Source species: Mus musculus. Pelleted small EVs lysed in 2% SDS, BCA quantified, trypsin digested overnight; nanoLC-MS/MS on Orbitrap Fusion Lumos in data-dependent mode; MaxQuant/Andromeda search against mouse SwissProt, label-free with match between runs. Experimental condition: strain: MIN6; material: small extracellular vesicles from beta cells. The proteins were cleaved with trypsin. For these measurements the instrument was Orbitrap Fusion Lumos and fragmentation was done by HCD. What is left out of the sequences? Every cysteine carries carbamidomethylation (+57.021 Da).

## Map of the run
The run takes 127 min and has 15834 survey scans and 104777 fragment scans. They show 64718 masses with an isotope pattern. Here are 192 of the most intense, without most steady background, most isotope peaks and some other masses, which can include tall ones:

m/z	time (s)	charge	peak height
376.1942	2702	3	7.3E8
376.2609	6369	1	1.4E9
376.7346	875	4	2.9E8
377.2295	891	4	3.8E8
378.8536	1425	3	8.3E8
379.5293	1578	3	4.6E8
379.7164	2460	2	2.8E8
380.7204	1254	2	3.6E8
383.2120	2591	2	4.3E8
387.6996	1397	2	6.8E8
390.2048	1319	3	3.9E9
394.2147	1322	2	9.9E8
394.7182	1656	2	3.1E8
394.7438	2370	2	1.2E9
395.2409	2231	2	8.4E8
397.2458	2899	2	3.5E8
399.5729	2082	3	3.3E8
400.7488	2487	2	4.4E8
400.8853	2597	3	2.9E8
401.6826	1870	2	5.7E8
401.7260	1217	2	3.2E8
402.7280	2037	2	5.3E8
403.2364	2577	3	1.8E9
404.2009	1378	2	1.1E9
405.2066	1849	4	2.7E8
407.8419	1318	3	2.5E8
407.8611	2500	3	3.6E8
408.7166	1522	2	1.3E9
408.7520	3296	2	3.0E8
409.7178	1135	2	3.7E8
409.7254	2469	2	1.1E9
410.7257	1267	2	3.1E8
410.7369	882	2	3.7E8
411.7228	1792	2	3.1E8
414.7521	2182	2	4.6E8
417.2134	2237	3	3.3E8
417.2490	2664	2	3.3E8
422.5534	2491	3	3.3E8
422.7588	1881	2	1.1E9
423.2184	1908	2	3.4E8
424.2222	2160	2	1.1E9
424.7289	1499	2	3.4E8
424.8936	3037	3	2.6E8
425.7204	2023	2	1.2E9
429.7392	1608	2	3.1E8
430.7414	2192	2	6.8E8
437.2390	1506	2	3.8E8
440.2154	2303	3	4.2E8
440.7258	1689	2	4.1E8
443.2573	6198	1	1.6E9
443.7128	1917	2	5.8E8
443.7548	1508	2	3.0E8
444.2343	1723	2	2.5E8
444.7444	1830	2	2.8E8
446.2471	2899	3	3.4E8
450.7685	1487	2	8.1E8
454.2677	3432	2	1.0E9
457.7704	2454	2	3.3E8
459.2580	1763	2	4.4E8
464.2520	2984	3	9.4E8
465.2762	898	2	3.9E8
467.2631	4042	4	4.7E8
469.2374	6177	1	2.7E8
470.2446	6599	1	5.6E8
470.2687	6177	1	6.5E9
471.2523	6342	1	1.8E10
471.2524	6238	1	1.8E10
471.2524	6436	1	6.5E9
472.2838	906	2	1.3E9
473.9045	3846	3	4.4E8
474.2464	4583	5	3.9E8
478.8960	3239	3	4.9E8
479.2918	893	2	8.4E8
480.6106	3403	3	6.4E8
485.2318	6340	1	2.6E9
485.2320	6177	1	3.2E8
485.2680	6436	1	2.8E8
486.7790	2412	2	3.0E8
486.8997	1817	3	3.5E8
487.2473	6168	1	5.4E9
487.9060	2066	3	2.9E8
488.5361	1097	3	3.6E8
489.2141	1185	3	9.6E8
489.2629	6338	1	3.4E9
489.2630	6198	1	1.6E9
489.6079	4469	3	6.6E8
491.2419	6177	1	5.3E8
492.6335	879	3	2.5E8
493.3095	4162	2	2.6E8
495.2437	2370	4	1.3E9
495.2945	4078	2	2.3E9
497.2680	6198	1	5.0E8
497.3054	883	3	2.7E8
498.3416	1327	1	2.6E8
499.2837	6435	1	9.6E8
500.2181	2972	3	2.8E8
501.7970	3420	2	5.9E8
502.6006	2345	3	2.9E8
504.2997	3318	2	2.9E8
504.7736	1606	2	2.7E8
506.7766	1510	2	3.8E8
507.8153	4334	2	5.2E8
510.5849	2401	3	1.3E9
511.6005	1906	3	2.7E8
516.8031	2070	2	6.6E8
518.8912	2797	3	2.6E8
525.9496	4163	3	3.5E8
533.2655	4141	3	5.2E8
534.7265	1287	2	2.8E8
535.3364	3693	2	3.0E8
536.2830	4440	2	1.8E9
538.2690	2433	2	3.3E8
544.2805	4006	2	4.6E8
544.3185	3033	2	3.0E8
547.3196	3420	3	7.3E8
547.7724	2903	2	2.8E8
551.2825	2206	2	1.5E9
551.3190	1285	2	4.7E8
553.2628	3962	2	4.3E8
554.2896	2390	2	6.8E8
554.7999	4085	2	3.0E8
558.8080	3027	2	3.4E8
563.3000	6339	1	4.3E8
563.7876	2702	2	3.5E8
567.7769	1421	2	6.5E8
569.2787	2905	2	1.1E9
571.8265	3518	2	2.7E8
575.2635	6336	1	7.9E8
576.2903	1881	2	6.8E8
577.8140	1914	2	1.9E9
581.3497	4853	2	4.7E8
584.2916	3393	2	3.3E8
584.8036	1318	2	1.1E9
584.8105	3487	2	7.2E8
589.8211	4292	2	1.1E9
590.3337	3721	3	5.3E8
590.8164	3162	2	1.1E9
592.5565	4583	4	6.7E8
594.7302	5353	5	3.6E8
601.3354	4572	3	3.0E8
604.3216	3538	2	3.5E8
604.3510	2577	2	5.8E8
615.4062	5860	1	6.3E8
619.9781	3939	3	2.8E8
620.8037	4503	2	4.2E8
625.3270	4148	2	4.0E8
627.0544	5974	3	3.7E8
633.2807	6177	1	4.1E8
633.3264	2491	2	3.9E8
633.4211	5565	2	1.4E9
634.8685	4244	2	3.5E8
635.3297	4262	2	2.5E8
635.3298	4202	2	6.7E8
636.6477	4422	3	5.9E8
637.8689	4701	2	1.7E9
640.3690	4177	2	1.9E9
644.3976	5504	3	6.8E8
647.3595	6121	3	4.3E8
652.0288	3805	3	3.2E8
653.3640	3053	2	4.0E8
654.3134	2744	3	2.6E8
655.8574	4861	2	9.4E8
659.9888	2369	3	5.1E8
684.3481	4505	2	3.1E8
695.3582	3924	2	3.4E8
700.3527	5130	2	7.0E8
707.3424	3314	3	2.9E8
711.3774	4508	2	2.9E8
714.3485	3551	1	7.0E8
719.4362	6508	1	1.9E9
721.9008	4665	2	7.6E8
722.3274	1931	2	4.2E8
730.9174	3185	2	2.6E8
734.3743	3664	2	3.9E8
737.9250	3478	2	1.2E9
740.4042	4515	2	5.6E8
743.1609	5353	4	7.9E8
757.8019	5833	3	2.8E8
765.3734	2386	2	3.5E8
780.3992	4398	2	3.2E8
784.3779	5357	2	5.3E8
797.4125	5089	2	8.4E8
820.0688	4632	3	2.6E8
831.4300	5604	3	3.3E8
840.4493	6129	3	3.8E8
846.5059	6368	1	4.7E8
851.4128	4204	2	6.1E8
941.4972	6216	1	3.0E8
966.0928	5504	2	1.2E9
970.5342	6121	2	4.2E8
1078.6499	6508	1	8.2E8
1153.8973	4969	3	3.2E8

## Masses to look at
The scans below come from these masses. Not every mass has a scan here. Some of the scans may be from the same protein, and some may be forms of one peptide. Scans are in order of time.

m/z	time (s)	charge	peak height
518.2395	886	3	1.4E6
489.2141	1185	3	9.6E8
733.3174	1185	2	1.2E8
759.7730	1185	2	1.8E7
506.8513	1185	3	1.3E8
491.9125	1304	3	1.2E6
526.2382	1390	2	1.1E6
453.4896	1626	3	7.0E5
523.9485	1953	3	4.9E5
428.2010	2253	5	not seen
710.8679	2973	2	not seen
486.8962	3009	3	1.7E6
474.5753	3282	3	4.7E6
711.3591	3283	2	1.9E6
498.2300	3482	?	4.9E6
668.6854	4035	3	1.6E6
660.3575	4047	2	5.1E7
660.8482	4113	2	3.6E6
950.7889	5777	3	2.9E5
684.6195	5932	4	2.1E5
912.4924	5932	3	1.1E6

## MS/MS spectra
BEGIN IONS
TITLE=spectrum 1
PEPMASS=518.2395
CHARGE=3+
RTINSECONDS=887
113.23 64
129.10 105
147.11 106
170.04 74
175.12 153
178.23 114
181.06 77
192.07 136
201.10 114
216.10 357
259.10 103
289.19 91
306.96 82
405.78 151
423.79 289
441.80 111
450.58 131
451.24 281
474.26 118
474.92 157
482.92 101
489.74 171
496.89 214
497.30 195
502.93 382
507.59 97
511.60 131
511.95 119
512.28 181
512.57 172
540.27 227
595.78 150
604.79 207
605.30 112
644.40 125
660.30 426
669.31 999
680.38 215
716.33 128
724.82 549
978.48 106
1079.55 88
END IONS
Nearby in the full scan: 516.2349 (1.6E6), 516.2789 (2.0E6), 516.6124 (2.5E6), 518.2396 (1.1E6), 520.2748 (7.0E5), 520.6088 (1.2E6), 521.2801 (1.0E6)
Match: SQEETDSTKEEAAK
Probability: 0.90
Source protein: Secretogranin-3 (Scg3, P47867)
Identified fragments: y1 147.11, y3 289.19, y9 978.48, y9++ 489.74, y10++ 540.27, y11++ 604.79, y12++ 669.31, b2 216.10, y1-H2O 129.10, y11-H2O++ 595.78, y12-H2O++ 660.30, y13-NH3++ 724.82, precursor-NH3+++ 512.57, internal EE 259.10

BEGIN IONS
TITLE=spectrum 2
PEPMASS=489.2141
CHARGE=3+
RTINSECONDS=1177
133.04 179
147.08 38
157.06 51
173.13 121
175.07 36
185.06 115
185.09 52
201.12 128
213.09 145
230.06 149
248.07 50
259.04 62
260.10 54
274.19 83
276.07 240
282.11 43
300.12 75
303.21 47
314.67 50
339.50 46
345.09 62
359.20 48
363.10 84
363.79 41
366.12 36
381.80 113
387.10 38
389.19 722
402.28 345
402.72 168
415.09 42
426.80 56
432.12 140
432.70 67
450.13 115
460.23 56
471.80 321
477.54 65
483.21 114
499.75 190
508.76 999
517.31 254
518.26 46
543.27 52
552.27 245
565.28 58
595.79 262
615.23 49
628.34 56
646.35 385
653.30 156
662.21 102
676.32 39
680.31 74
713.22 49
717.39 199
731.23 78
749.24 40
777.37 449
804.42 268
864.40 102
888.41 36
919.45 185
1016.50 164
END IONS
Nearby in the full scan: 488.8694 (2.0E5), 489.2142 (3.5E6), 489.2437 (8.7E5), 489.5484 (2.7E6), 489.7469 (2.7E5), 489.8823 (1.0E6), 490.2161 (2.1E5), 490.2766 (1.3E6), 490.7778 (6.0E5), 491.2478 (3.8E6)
Match: CDSSPDSAEDVRK
Probability: 0.99
Identified fragments: y2 303.21, y3 402.28, y4 517.31, y5 646.35, y6 717.39, y6++ 359.20, y7 804.42, y7++ 402.72, y8 919.45, y8++ 460.23, y9 1016.50, y9++ 508.76, y10++ 552.27, y11++ 595.79, y12++ 653.30, b2 276.07, b3 363.10, b4 450.13, b6 662.21, b7 749.24, y5-H2O 628.34, y5-H2O++ 314.67, y9-H2O++ 499.75, y10-H2O++ 543.27, b3-H2O 345.09, b4-H2O 432.12, b7-H2O 731.23, a1 133.04, a2 248.07, precursor-H2O+++ 483.21, internal SS-CO 147.08, internal SS-H2O 157.06, internal SS 175.07, internal SP 185.09, internal PD 213.09, internal SPD-H2O 282.11, internal SPD 300.12, internal PDSAED 615.23

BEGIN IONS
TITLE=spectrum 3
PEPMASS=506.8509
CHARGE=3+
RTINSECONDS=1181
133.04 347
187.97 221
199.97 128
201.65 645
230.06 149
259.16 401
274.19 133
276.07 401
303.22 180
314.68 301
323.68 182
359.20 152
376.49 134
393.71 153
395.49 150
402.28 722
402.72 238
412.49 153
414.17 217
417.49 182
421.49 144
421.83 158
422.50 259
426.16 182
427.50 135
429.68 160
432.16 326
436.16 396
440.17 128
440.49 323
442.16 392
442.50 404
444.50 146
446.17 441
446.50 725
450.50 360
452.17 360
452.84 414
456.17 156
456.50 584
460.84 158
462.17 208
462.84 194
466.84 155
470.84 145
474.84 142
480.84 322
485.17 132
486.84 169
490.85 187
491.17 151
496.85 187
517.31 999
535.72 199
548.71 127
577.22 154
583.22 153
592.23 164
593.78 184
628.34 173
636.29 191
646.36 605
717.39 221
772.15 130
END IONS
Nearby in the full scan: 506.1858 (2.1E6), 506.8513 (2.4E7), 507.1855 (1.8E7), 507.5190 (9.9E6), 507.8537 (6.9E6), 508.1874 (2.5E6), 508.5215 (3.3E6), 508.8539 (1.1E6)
Compared with scan 2, the neutral mass is about 52.91 Da heavier. Recurring here: that scan's b2, y2, y3, y4, y5, y6, y6++ and y7++.
Match: CDSSPDSAEDVRK with an iron(III) ion in place of three protons (+52.911 Da) (unlocalised)
Probability: 0.90
Identified fragments: y2 303.22, y3 402.28, y3++ 201.65, y4 517.31, y4++ 259.16, y5 646.36, y5++ 323.68, y6 717.39, y6++ 359.20, y7++ 402.72, b2 276.07, y5-H2O 628.34, y5-H2O++ 314.68, y7-H2O++ 393.71, a1 133.04

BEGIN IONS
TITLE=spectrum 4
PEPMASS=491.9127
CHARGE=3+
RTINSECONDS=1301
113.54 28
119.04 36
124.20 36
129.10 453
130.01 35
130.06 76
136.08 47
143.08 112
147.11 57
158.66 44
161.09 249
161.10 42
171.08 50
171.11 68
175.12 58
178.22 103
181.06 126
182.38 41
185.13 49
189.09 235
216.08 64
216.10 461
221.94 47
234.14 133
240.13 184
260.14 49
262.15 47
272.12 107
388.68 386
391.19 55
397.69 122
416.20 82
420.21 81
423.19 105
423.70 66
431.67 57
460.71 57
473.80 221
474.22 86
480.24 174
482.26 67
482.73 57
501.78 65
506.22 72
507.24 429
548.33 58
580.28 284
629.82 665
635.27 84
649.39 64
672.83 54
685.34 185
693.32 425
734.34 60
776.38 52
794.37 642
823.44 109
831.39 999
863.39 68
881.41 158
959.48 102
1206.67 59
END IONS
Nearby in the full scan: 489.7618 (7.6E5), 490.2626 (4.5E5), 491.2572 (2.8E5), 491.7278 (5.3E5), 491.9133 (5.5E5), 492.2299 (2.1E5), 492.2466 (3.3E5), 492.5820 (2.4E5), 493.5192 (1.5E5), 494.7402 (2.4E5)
Match: SQVAEKPVEDESR
Probability: 0.99
Identified fragments: y1 175.12, y2 262.15, y3 391.19, y4 506.22, y5 635.27, y6 734.34, y7 831.39, y7++ 416.20, y8 959.48, y8++ 480.24, y10++ 580.28, y11++ 629.82, y11+++ 420.21, b2 216.10, y12-NH3++ 685.34

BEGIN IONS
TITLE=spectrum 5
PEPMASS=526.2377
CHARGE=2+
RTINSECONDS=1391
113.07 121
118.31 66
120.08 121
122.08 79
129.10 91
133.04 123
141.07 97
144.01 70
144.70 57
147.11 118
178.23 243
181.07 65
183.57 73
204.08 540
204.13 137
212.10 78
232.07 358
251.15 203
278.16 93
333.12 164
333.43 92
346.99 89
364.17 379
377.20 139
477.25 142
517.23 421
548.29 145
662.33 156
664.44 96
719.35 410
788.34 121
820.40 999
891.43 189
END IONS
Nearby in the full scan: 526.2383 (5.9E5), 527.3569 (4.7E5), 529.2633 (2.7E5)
Match: CATGNALCGK
Probability: 0.99
Source protein: Disintegrin and metalloproteinase domain-containing protein 9 (Adam9, Q61072)
Identified fragments: y1 147.11, y2 204.13, y3 364.17, y4 477.25, y5 548.29, y6 662.33, y7 719.35, y8 820.40, y9 891.43, b2 232.07, b3 333.12, y1-H2O 129.10, a1 133.04, a2 204.08, precursor-H2O++ 517.23

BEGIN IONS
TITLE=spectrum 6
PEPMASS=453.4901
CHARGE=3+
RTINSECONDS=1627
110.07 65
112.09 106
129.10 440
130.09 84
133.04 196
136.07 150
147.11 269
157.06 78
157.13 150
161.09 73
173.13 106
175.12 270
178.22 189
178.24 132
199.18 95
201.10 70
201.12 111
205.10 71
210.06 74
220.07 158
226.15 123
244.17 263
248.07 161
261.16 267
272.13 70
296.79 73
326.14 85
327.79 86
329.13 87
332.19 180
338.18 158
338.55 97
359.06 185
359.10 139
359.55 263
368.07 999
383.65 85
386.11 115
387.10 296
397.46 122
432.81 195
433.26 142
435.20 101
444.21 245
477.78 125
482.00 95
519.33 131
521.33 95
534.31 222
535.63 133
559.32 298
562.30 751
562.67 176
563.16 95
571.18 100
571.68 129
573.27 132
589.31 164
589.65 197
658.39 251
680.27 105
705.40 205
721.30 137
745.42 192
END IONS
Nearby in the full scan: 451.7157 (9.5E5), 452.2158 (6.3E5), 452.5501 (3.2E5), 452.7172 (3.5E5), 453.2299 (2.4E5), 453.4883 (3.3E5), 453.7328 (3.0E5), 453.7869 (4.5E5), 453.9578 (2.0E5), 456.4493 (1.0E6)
Match: unassigned

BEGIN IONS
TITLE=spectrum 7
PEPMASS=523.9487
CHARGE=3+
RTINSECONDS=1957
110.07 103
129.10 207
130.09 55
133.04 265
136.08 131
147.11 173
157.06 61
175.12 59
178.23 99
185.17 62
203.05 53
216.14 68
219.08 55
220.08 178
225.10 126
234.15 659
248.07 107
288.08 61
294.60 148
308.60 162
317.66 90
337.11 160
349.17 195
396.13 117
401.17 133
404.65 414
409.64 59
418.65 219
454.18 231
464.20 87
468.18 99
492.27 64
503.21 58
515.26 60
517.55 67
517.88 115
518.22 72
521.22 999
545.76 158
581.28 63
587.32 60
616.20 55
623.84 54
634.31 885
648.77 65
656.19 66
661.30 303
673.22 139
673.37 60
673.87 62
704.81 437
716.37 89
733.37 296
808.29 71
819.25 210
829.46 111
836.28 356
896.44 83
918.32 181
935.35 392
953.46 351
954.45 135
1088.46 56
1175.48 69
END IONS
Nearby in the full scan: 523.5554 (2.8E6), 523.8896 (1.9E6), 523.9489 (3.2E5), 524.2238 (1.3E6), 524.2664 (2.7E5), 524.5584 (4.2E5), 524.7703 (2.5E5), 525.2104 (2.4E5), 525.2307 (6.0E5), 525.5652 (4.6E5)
Match: HSVELGITISSPSSR
Probability: 0.30
Alternatives: DSTPRALAIGPQESK (confidence 0.05)
Source protein: Glutamate receptor-interacting protein 1 (Grip1, Q925T6), if the peptide is right
Identified fragments under the best match: y1 175.12, y12++ 623.84, y13++ 673.37, b2 225.10, y5-H2O 515.26, imm. H 110.07, y13++ 13C 673.87
Another precursor seems to contribute: CSCAHGYVLGDDSK (3+, m/z 523.56): y1 147.11, y2 234.15, b2 248.07, y3 349.17, y4 464.20, y5 521.22, b5 616.20, y6 634.31, b6 673.22, y7 733.37, b7 836.28, y8 896.44, b8 935.35, y9 953.46

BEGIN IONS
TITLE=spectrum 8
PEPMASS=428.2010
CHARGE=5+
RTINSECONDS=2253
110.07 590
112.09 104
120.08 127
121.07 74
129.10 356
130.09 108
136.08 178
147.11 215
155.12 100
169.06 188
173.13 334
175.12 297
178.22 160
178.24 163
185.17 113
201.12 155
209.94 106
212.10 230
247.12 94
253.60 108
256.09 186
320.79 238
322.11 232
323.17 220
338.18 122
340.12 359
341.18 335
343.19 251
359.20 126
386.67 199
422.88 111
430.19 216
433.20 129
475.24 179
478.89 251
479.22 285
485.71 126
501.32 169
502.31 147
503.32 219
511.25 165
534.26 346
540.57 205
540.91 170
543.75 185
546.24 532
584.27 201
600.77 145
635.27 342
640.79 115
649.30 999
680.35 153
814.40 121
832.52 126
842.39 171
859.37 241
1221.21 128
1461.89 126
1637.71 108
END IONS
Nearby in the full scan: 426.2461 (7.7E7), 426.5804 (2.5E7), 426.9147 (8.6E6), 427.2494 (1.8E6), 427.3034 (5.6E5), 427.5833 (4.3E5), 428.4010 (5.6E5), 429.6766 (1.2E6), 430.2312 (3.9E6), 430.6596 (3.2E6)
Match: EGSLLSDHPNVQSHCHYR via the M+1 peak
Probability: 0.99
Source protein: Disintegrin and metalloproteinase domain-containing protein 9 (Adam9, Q61072)
Identified fragments: y1 175.12, y2 338.18, y3 475.24, y4 635.27, y5++ 386.67, y6 859.37, y6++ 430.19, y8++ 543.75, y9++ 600.77, y10++ 649.30, y10+++ 433.20, y11+++ 478.89, y13+++ 546.24, b2-H2O 169.06, b3-H2O 256.09, internal SL-CO 173.13, internal SL 201.12, internal PN 212.10, internal SDH-H2O 322.11, internal SDH 340.12, imm. H 110.07, imm. R-NH3 112.09, imm. Y 136.08, y11+++ 13C 479.22

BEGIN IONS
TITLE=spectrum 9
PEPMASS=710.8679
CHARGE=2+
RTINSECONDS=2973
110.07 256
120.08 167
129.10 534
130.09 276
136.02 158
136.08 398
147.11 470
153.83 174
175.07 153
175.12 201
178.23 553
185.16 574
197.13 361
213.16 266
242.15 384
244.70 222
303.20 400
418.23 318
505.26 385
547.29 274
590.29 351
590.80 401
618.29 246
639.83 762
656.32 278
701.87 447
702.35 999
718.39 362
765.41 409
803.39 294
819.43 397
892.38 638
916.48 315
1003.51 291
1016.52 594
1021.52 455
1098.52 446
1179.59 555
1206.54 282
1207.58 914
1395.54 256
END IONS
Match: AAVYNHFISDGVK
Probability: 0.99
Identified fragments: y1 147.11, y3 303.20, y4 418.23, y5 505.26, y7 765.41, y9 1016.52, y10 1179.59, y10++ 590.29, y11++ 639.83, b3 242.15, b6 656.32, b7 803.39, b8 916.48, b9 1003.51, y1-H2O 129.10, y1-NH3 130.09, precursor-H2O++ 701.87, precursor-NH3++ 702.35, imm. H 110.07, imm. F 120.08, imm. Y 136.08, y10++ 13C 590.80

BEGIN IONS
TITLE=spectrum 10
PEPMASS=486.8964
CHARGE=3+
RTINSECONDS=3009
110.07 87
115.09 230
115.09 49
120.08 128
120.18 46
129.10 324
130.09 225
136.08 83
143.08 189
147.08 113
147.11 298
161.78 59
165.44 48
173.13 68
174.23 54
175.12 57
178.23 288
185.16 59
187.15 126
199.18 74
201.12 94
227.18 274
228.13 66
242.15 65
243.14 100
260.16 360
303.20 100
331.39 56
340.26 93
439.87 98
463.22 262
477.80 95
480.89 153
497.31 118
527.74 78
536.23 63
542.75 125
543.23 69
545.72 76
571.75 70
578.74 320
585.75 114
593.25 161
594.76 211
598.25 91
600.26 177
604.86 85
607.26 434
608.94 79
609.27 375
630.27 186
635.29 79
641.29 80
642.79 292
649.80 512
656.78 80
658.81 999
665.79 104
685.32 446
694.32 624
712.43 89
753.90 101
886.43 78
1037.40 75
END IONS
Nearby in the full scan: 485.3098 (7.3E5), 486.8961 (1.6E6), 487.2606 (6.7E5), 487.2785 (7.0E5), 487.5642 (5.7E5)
Against scan 9, this peptide measures about 37.95 Da heavier. Recurring here: that scan's b3, y1 and y3. Moved by the same mass, divided by the ion's charge: that scan's y10++ to 609.27, y11++ to 658.81.
Match: AAVYNHFISDGVK with a calcium ion in place of two protons (+37.947 Da) (unlocalised)
Probability: 0.90
Identified fragments: y1 147.11, y3 303.20, y9++ 527.74, y10++ 609.27, y11++ 658.81, y12++ 694.32, y12+++ 463.22, b2 143.08, b3 242.15, b10++ 578.74, b11++ 607.26, b12++ 656.78, y1-H2O 129.10, y1-NH3 130.09, y10-H2O++ 600.26, y11-H2O++ 649.80, y12-H2O++ 685.32, b11-H2O++ 598.25, a2 115.09, precursor-H2O+++ 480.89, internal IS-CO 173.13, internal IS 201.12, imm. H 110.07, imm. F 120.08, imm. Y 136.08

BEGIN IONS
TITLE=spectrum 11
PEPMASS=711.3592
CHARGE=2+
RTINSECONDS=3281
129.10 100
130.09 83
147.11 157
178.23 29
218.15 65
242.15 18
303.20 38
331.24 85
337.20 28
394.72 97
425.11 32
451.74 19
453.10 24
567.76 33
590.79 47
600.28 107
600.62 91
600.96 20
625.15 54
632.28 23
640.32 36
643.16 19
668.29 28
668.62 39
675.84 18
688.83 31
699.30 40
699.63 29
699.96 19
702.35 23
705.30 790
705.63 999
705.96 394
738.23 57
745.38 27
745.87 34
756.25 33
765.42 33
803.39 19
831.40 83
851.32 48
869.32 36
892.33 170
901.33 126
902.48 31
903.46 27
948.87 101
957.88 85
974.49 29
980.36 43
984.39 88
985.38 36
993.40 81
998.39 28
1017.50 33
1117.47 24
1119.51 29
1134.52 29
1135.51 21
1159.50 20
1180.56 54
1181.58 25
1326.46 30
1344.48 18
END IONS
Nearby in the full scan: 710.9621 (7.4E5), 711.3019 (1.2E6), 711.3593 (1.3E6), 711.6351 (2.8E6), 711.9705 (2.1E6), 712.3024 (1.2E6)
Relative to scan 9, this peptide measures about 0.98 Da heavier. Shared peaks include scan 9's b3, y1, y3 and y7. Moved by the same mass, divided by the ion's charge: that scan's y9 to 1017.50, y10 to 1180.56, y10++ to 590.79, y11++ to 640.32.
Match: AAVYN(deam)HFISDGVK
Probability: 0.90
Identified fragments: y1 147.11, y3 303.20, y7 765.42, y8 902.48, y8++ 451.74, y9 1017.50, y10 1180.56, y10++ 590.79, y11++ 640.32, y12++ 675.84, b3 242.15, b10 1119.51, y1-H2O 129.10, y1-NH3 130.09, b11-NH3 1159.50, precursor-H2O++ 702.35

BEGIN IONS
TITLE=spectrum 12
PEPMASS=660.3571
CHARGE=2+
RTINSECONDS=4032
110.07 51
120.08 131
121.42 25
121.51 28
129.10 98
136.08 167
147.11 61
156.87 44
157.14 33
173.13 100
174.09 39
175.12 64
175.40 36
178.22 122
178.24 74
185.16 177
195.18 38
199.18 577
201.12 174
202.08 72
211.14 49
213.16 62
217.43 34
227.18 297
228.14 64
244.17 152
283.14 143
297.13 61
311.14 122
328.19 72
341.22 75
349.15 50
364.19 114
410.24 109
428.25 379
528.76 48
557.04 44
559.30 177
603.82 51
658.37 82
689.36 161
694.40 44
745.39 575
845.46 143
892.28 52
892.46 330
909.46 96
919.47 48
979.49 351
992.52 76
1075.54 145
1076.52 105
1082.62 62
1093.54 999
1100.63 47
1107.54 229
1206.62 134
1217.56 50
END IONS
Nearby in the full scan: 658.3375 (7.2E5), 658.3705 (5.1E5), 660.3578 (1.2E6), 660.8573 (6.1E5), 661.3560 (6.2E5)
Match: ILNSFSVMPSPK
Probability: 0.99
Identified fragments: y1 147.11, y2 244.17, y5 559.30, y6 658.37, y7 745.39, y9 979.49, y10 1093.54, y11 1206.62, y11++ 603.82, b2 227.18, b3 341.22, b4 428.25, b8 892.46, y1-H2O 129.10, y10-H2O 1075.54, b4-H2O 410.24, a2 199.18, internal NS-CO 174.09, internal NS 202.08, internal LN 228.14, internal NSF 349.15, imm. F 120.08

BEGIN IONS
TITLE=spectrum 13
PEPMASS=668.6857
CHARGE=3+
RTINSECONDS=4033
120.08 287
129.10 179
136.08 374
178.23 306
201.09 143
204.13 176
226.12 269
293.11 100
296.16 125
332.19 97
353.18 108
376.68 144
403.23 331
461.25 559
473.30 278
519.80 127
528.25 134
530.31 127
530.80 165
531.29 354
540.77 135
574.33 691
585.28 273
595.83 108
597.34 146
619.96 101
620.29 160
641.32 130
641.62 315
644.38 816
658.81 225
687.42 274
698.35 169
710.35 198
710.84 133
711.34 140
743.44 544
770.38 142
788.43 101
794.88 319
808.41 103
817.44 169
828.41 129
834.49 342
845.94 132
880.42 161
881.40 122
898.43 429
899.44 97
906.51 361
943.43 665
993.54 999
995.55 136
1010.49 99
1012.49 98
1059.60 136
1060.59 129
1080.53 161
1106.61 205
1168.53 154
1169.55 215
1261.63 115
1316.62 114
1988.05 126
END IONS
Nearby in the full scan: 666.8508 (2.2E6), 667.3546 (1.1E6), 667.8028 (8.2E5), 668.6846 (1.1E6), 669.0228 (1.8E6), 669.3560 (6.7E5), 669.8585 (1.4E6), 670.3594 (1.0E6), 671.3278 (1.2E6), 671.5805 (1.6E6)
Match: EALGPSSQQISYVIQAQGK
Probability: 0.99
Source protein: Disintegrin and metalloproteinase domain-containing protein 9 (Adam9, Q61072)
Identified fragments: y2 204.13, y3 332.19, y4 403.23, y5 531.29, y6 644.38, y7 743.44, y8 906.51, y9 993.54, y10 1106.61, y15++ 817.44, y16++ 845.94, b2 201.09, b8 770.38, b9 898.43, b12 1261.63, y1-H2O 129.10, y15-H2O++ 808.41, b3-H2O 296.16, b4-H2O 353.18, b9-H2O 880.42, b9-NH3 881.40, b11-H2O 1080.53, internal PSSQQ 528.25, imm. Y 136.08
Another precursor seems to contribute: RPTEICADPQFIIGGATR (3+, m/z 668.01): y5 461.25, y6 574.33, b5 597.34, y7 687.42, y8 834.49, b8 943.43, y10 1059.60

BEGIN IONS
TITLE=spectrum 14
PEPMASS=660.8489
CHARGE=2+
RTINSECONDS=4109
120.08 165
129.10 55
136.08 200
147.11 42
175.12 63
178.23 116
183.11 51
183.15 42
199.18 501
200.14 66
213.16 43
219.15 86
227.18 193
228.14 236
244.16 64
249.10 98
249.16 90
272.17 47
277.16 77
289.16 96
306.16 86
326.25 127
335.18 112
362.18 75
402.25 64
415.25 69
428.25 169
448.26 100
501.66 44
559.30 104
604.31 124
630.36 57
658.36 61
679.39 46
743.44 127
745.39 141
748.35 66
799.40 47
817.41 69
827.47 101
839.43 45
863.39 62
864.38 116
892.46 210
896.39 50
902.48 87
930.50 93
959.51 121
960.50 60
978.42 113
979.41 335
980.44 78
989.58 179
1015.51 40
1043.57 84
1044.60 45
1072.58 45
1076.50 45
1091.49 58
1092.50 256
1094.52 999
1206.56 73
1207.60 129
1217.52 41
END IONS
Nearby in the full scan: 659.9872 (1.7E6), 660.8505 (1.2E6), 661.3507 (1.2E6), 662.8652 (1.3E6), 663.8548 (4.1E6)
Compared with scan 12, this peptide measures about 0.98 Da heavier. Shared peaks include that scan's b2, y1, y2, y5, y6 and y7. Moved by the same mass, divided by the ion's charge: scan 12's y10 to 1094.52, y11 to 1207.60, y11++ to 604.31.
Match: ILN(deam)SFSVMPSPK
Probability: 0.98
Identified fragments: y1 147.11, y2 244.16, y4 428.25, y5 559.30, y6 658.36, y7 745.39, y8 892.46, y10 1094.52, y11 1207.60, y11++ 604.31, b2 227.18, y1-H2O 129.10, a2 199.18, imm. F 120.08

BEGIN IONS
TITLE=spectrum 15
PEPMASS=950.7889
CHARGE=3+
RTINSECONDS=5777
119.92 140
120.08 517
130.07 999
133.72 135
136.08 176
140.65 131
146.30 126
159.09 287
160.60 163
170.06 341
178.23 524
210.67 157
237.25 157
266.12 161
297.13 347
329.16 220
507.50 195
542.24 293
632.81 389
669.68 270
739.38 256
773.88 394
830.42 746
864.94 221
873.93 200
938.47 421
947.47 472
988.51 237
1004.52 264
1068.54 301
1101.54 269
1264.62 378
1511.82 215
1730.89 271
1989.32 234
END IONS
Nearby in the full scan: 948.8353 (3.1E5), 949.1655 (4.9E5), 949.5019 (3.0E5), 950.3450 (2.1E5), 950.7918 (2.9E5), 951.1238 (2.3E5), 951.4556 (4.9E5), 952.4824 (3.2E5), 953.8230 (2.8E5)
Match: HLQMDIHIFEPQGISFLETESTFM
Probability: 0.90
Identified fragments: y2 297.13, b8 988.51, b10 1264.62, b10++ 632.81, b13++ 773.88, b14++ 830.42, b15++ 873.93, b16++ 947.47, b18++ 1068.54, b15-H2O++ 864.94, b16-H2O++ 938.47, imm. F 120.08

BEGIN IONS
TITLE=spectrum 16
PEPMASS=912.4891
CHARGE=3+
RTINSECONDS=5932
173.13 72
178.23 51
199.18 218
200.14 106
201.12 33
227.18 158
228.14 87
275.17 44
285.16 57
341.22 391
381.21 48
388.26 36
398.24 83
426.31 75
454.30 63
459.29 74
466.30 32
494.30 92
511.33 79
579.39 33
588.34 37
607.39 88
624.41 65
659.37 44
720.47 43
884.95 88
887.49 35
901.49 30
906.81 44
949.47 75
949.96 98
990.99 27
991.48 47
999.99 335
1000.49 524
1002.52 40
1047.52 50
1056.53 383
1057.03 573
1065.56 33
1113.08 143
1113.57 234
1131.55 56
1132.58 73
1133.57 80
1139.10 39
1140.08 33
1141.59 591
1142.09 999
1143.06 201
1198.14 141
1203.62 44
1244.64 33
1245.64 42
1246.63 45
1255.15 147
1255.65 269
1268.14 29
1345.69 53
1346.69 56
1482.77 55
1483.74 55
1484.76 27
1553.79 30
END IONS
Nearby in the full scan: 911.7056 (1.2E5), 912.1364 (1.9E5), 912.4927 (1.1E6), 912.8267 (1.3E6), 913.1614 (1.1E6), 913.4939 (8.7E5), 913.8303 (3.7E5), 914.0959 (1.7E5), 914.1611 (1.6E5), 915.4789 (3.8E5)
Match: LLNLGLITESQAHTLEDEVAEALQK
Probability: 0.99
Source protein: Secretogranin-3 (Scg3, P47867)
Identified fragments: y2 275.17, y3 388.26, y4 459.29, y5 588.34, y6 659.37, y8 887.49, y9 1002.52, y10 1131.55, y11 1244.64, y12 1345.69, y13 1482.77, y14 1553.79, y16++ 884.95, y17++ 949.47, y18++ 999.99, y19++ 1056.53, y20++ 1113.08, y21++ 1141.59, y22++ 1198.14, y23++ 1255.15, b2 227.18, b3 341.22, b4 454.30, b5 511.33, b6 624.41, b21++ 1139.10, y18-H2O++ 990.99, y18-NH3++ 991.48, y19-H2O++ 1047.52, y21-H2O++ 1132.58, y23-NH3++ 1246.63, b5-NH3 494.30, b6-NH3 607.39, b7-NH3 720.47, b20-H2O++ 1065.56, a2 199.18, a4 426.31, precursor-NH3+++ 906.81, internal LN-CO 200.14, internal LN 228.14, internal NLG 285.16, internal LNLG 398.24, y17++ 13C 949.96, y18++ 13C 1000.49, y19++ 13C 1057.03, y20++ 13C 1113.57, y21++ 13C 1142.09, y11 13C 1245.64, y23++ 13C 1255.65, y12 13C 1346.69

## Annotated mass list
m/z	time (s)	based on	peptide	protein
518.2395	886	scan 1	SQEETDSTKEEAAK	Scg3
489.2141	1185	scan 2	CDSSPDSAEDVRK	-
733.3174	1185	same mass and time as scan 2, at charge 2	CDSSPDSAEDVRK	-
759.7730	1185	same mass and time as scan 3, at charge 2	CDSSPDSAEDVRK plus an iron(III) ion in place of three protons (+52.911 Da), site not determined	-
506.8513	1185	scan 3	CDSSPDSAEDVRK plus an iron(III) ion in place of three protons (+52.911 Da), site not determined	-
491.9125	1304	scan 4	SQVAEKPVEDESR	-
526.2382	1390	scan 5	CATGNALCGK	Adam9
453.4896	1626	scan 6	unassigned	-
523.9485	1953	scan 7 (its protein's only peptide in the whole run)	HSVELGITISSPSSR (only a guess)	Grip1, if the peptide is right (rests on one peptide)
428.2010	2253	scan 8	EGSLLSDHPNVQSHCHYR via the M+1 peak	Adam9
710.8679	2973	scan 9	AAVYNHFISDGVK	-
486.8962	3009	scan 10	AAVYNHFISDGVK, carrying a calcium ion in place of two protons (+37.947 Da) at an undetermined site	-
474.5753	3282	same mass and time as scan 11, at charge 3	AAVYN(deam)HFISDGVK	-
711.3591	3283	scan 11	AAVYN(deam)HFISDGVK	-
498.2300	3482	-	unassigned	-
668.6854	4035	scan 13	EALGPSSQQISYVIQAQGK	Adam9
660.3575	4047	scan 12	ILNSFSVMPSPK	-
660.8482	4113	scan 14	ILN(deam)SFSVMPSPK	-
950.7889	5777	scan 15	HLQMDIHIFEPQGISFLETESTFM	-
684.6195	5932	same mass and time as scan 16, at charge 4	LLNLGLITESQAHTLEDEVAEALQK	Scg3
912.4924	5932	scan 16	LLNLGLITESQAHTLEDEVAEALQK	Scg3

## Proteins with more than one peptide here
- Scans 1 and 16: 2 peptides of Secretogranin-3 (Scg3, P47867). These scans cover residues 178-202 and 365-378 of its 471 residues.
- Scans 5, 8 and 13: 3 peptides of Disintegrin and metalloproteinase domain-containing protein 9 (Adam9, Q61072). These scans cover residues 57-75, 100-117 and 563-572 of its 845 residues.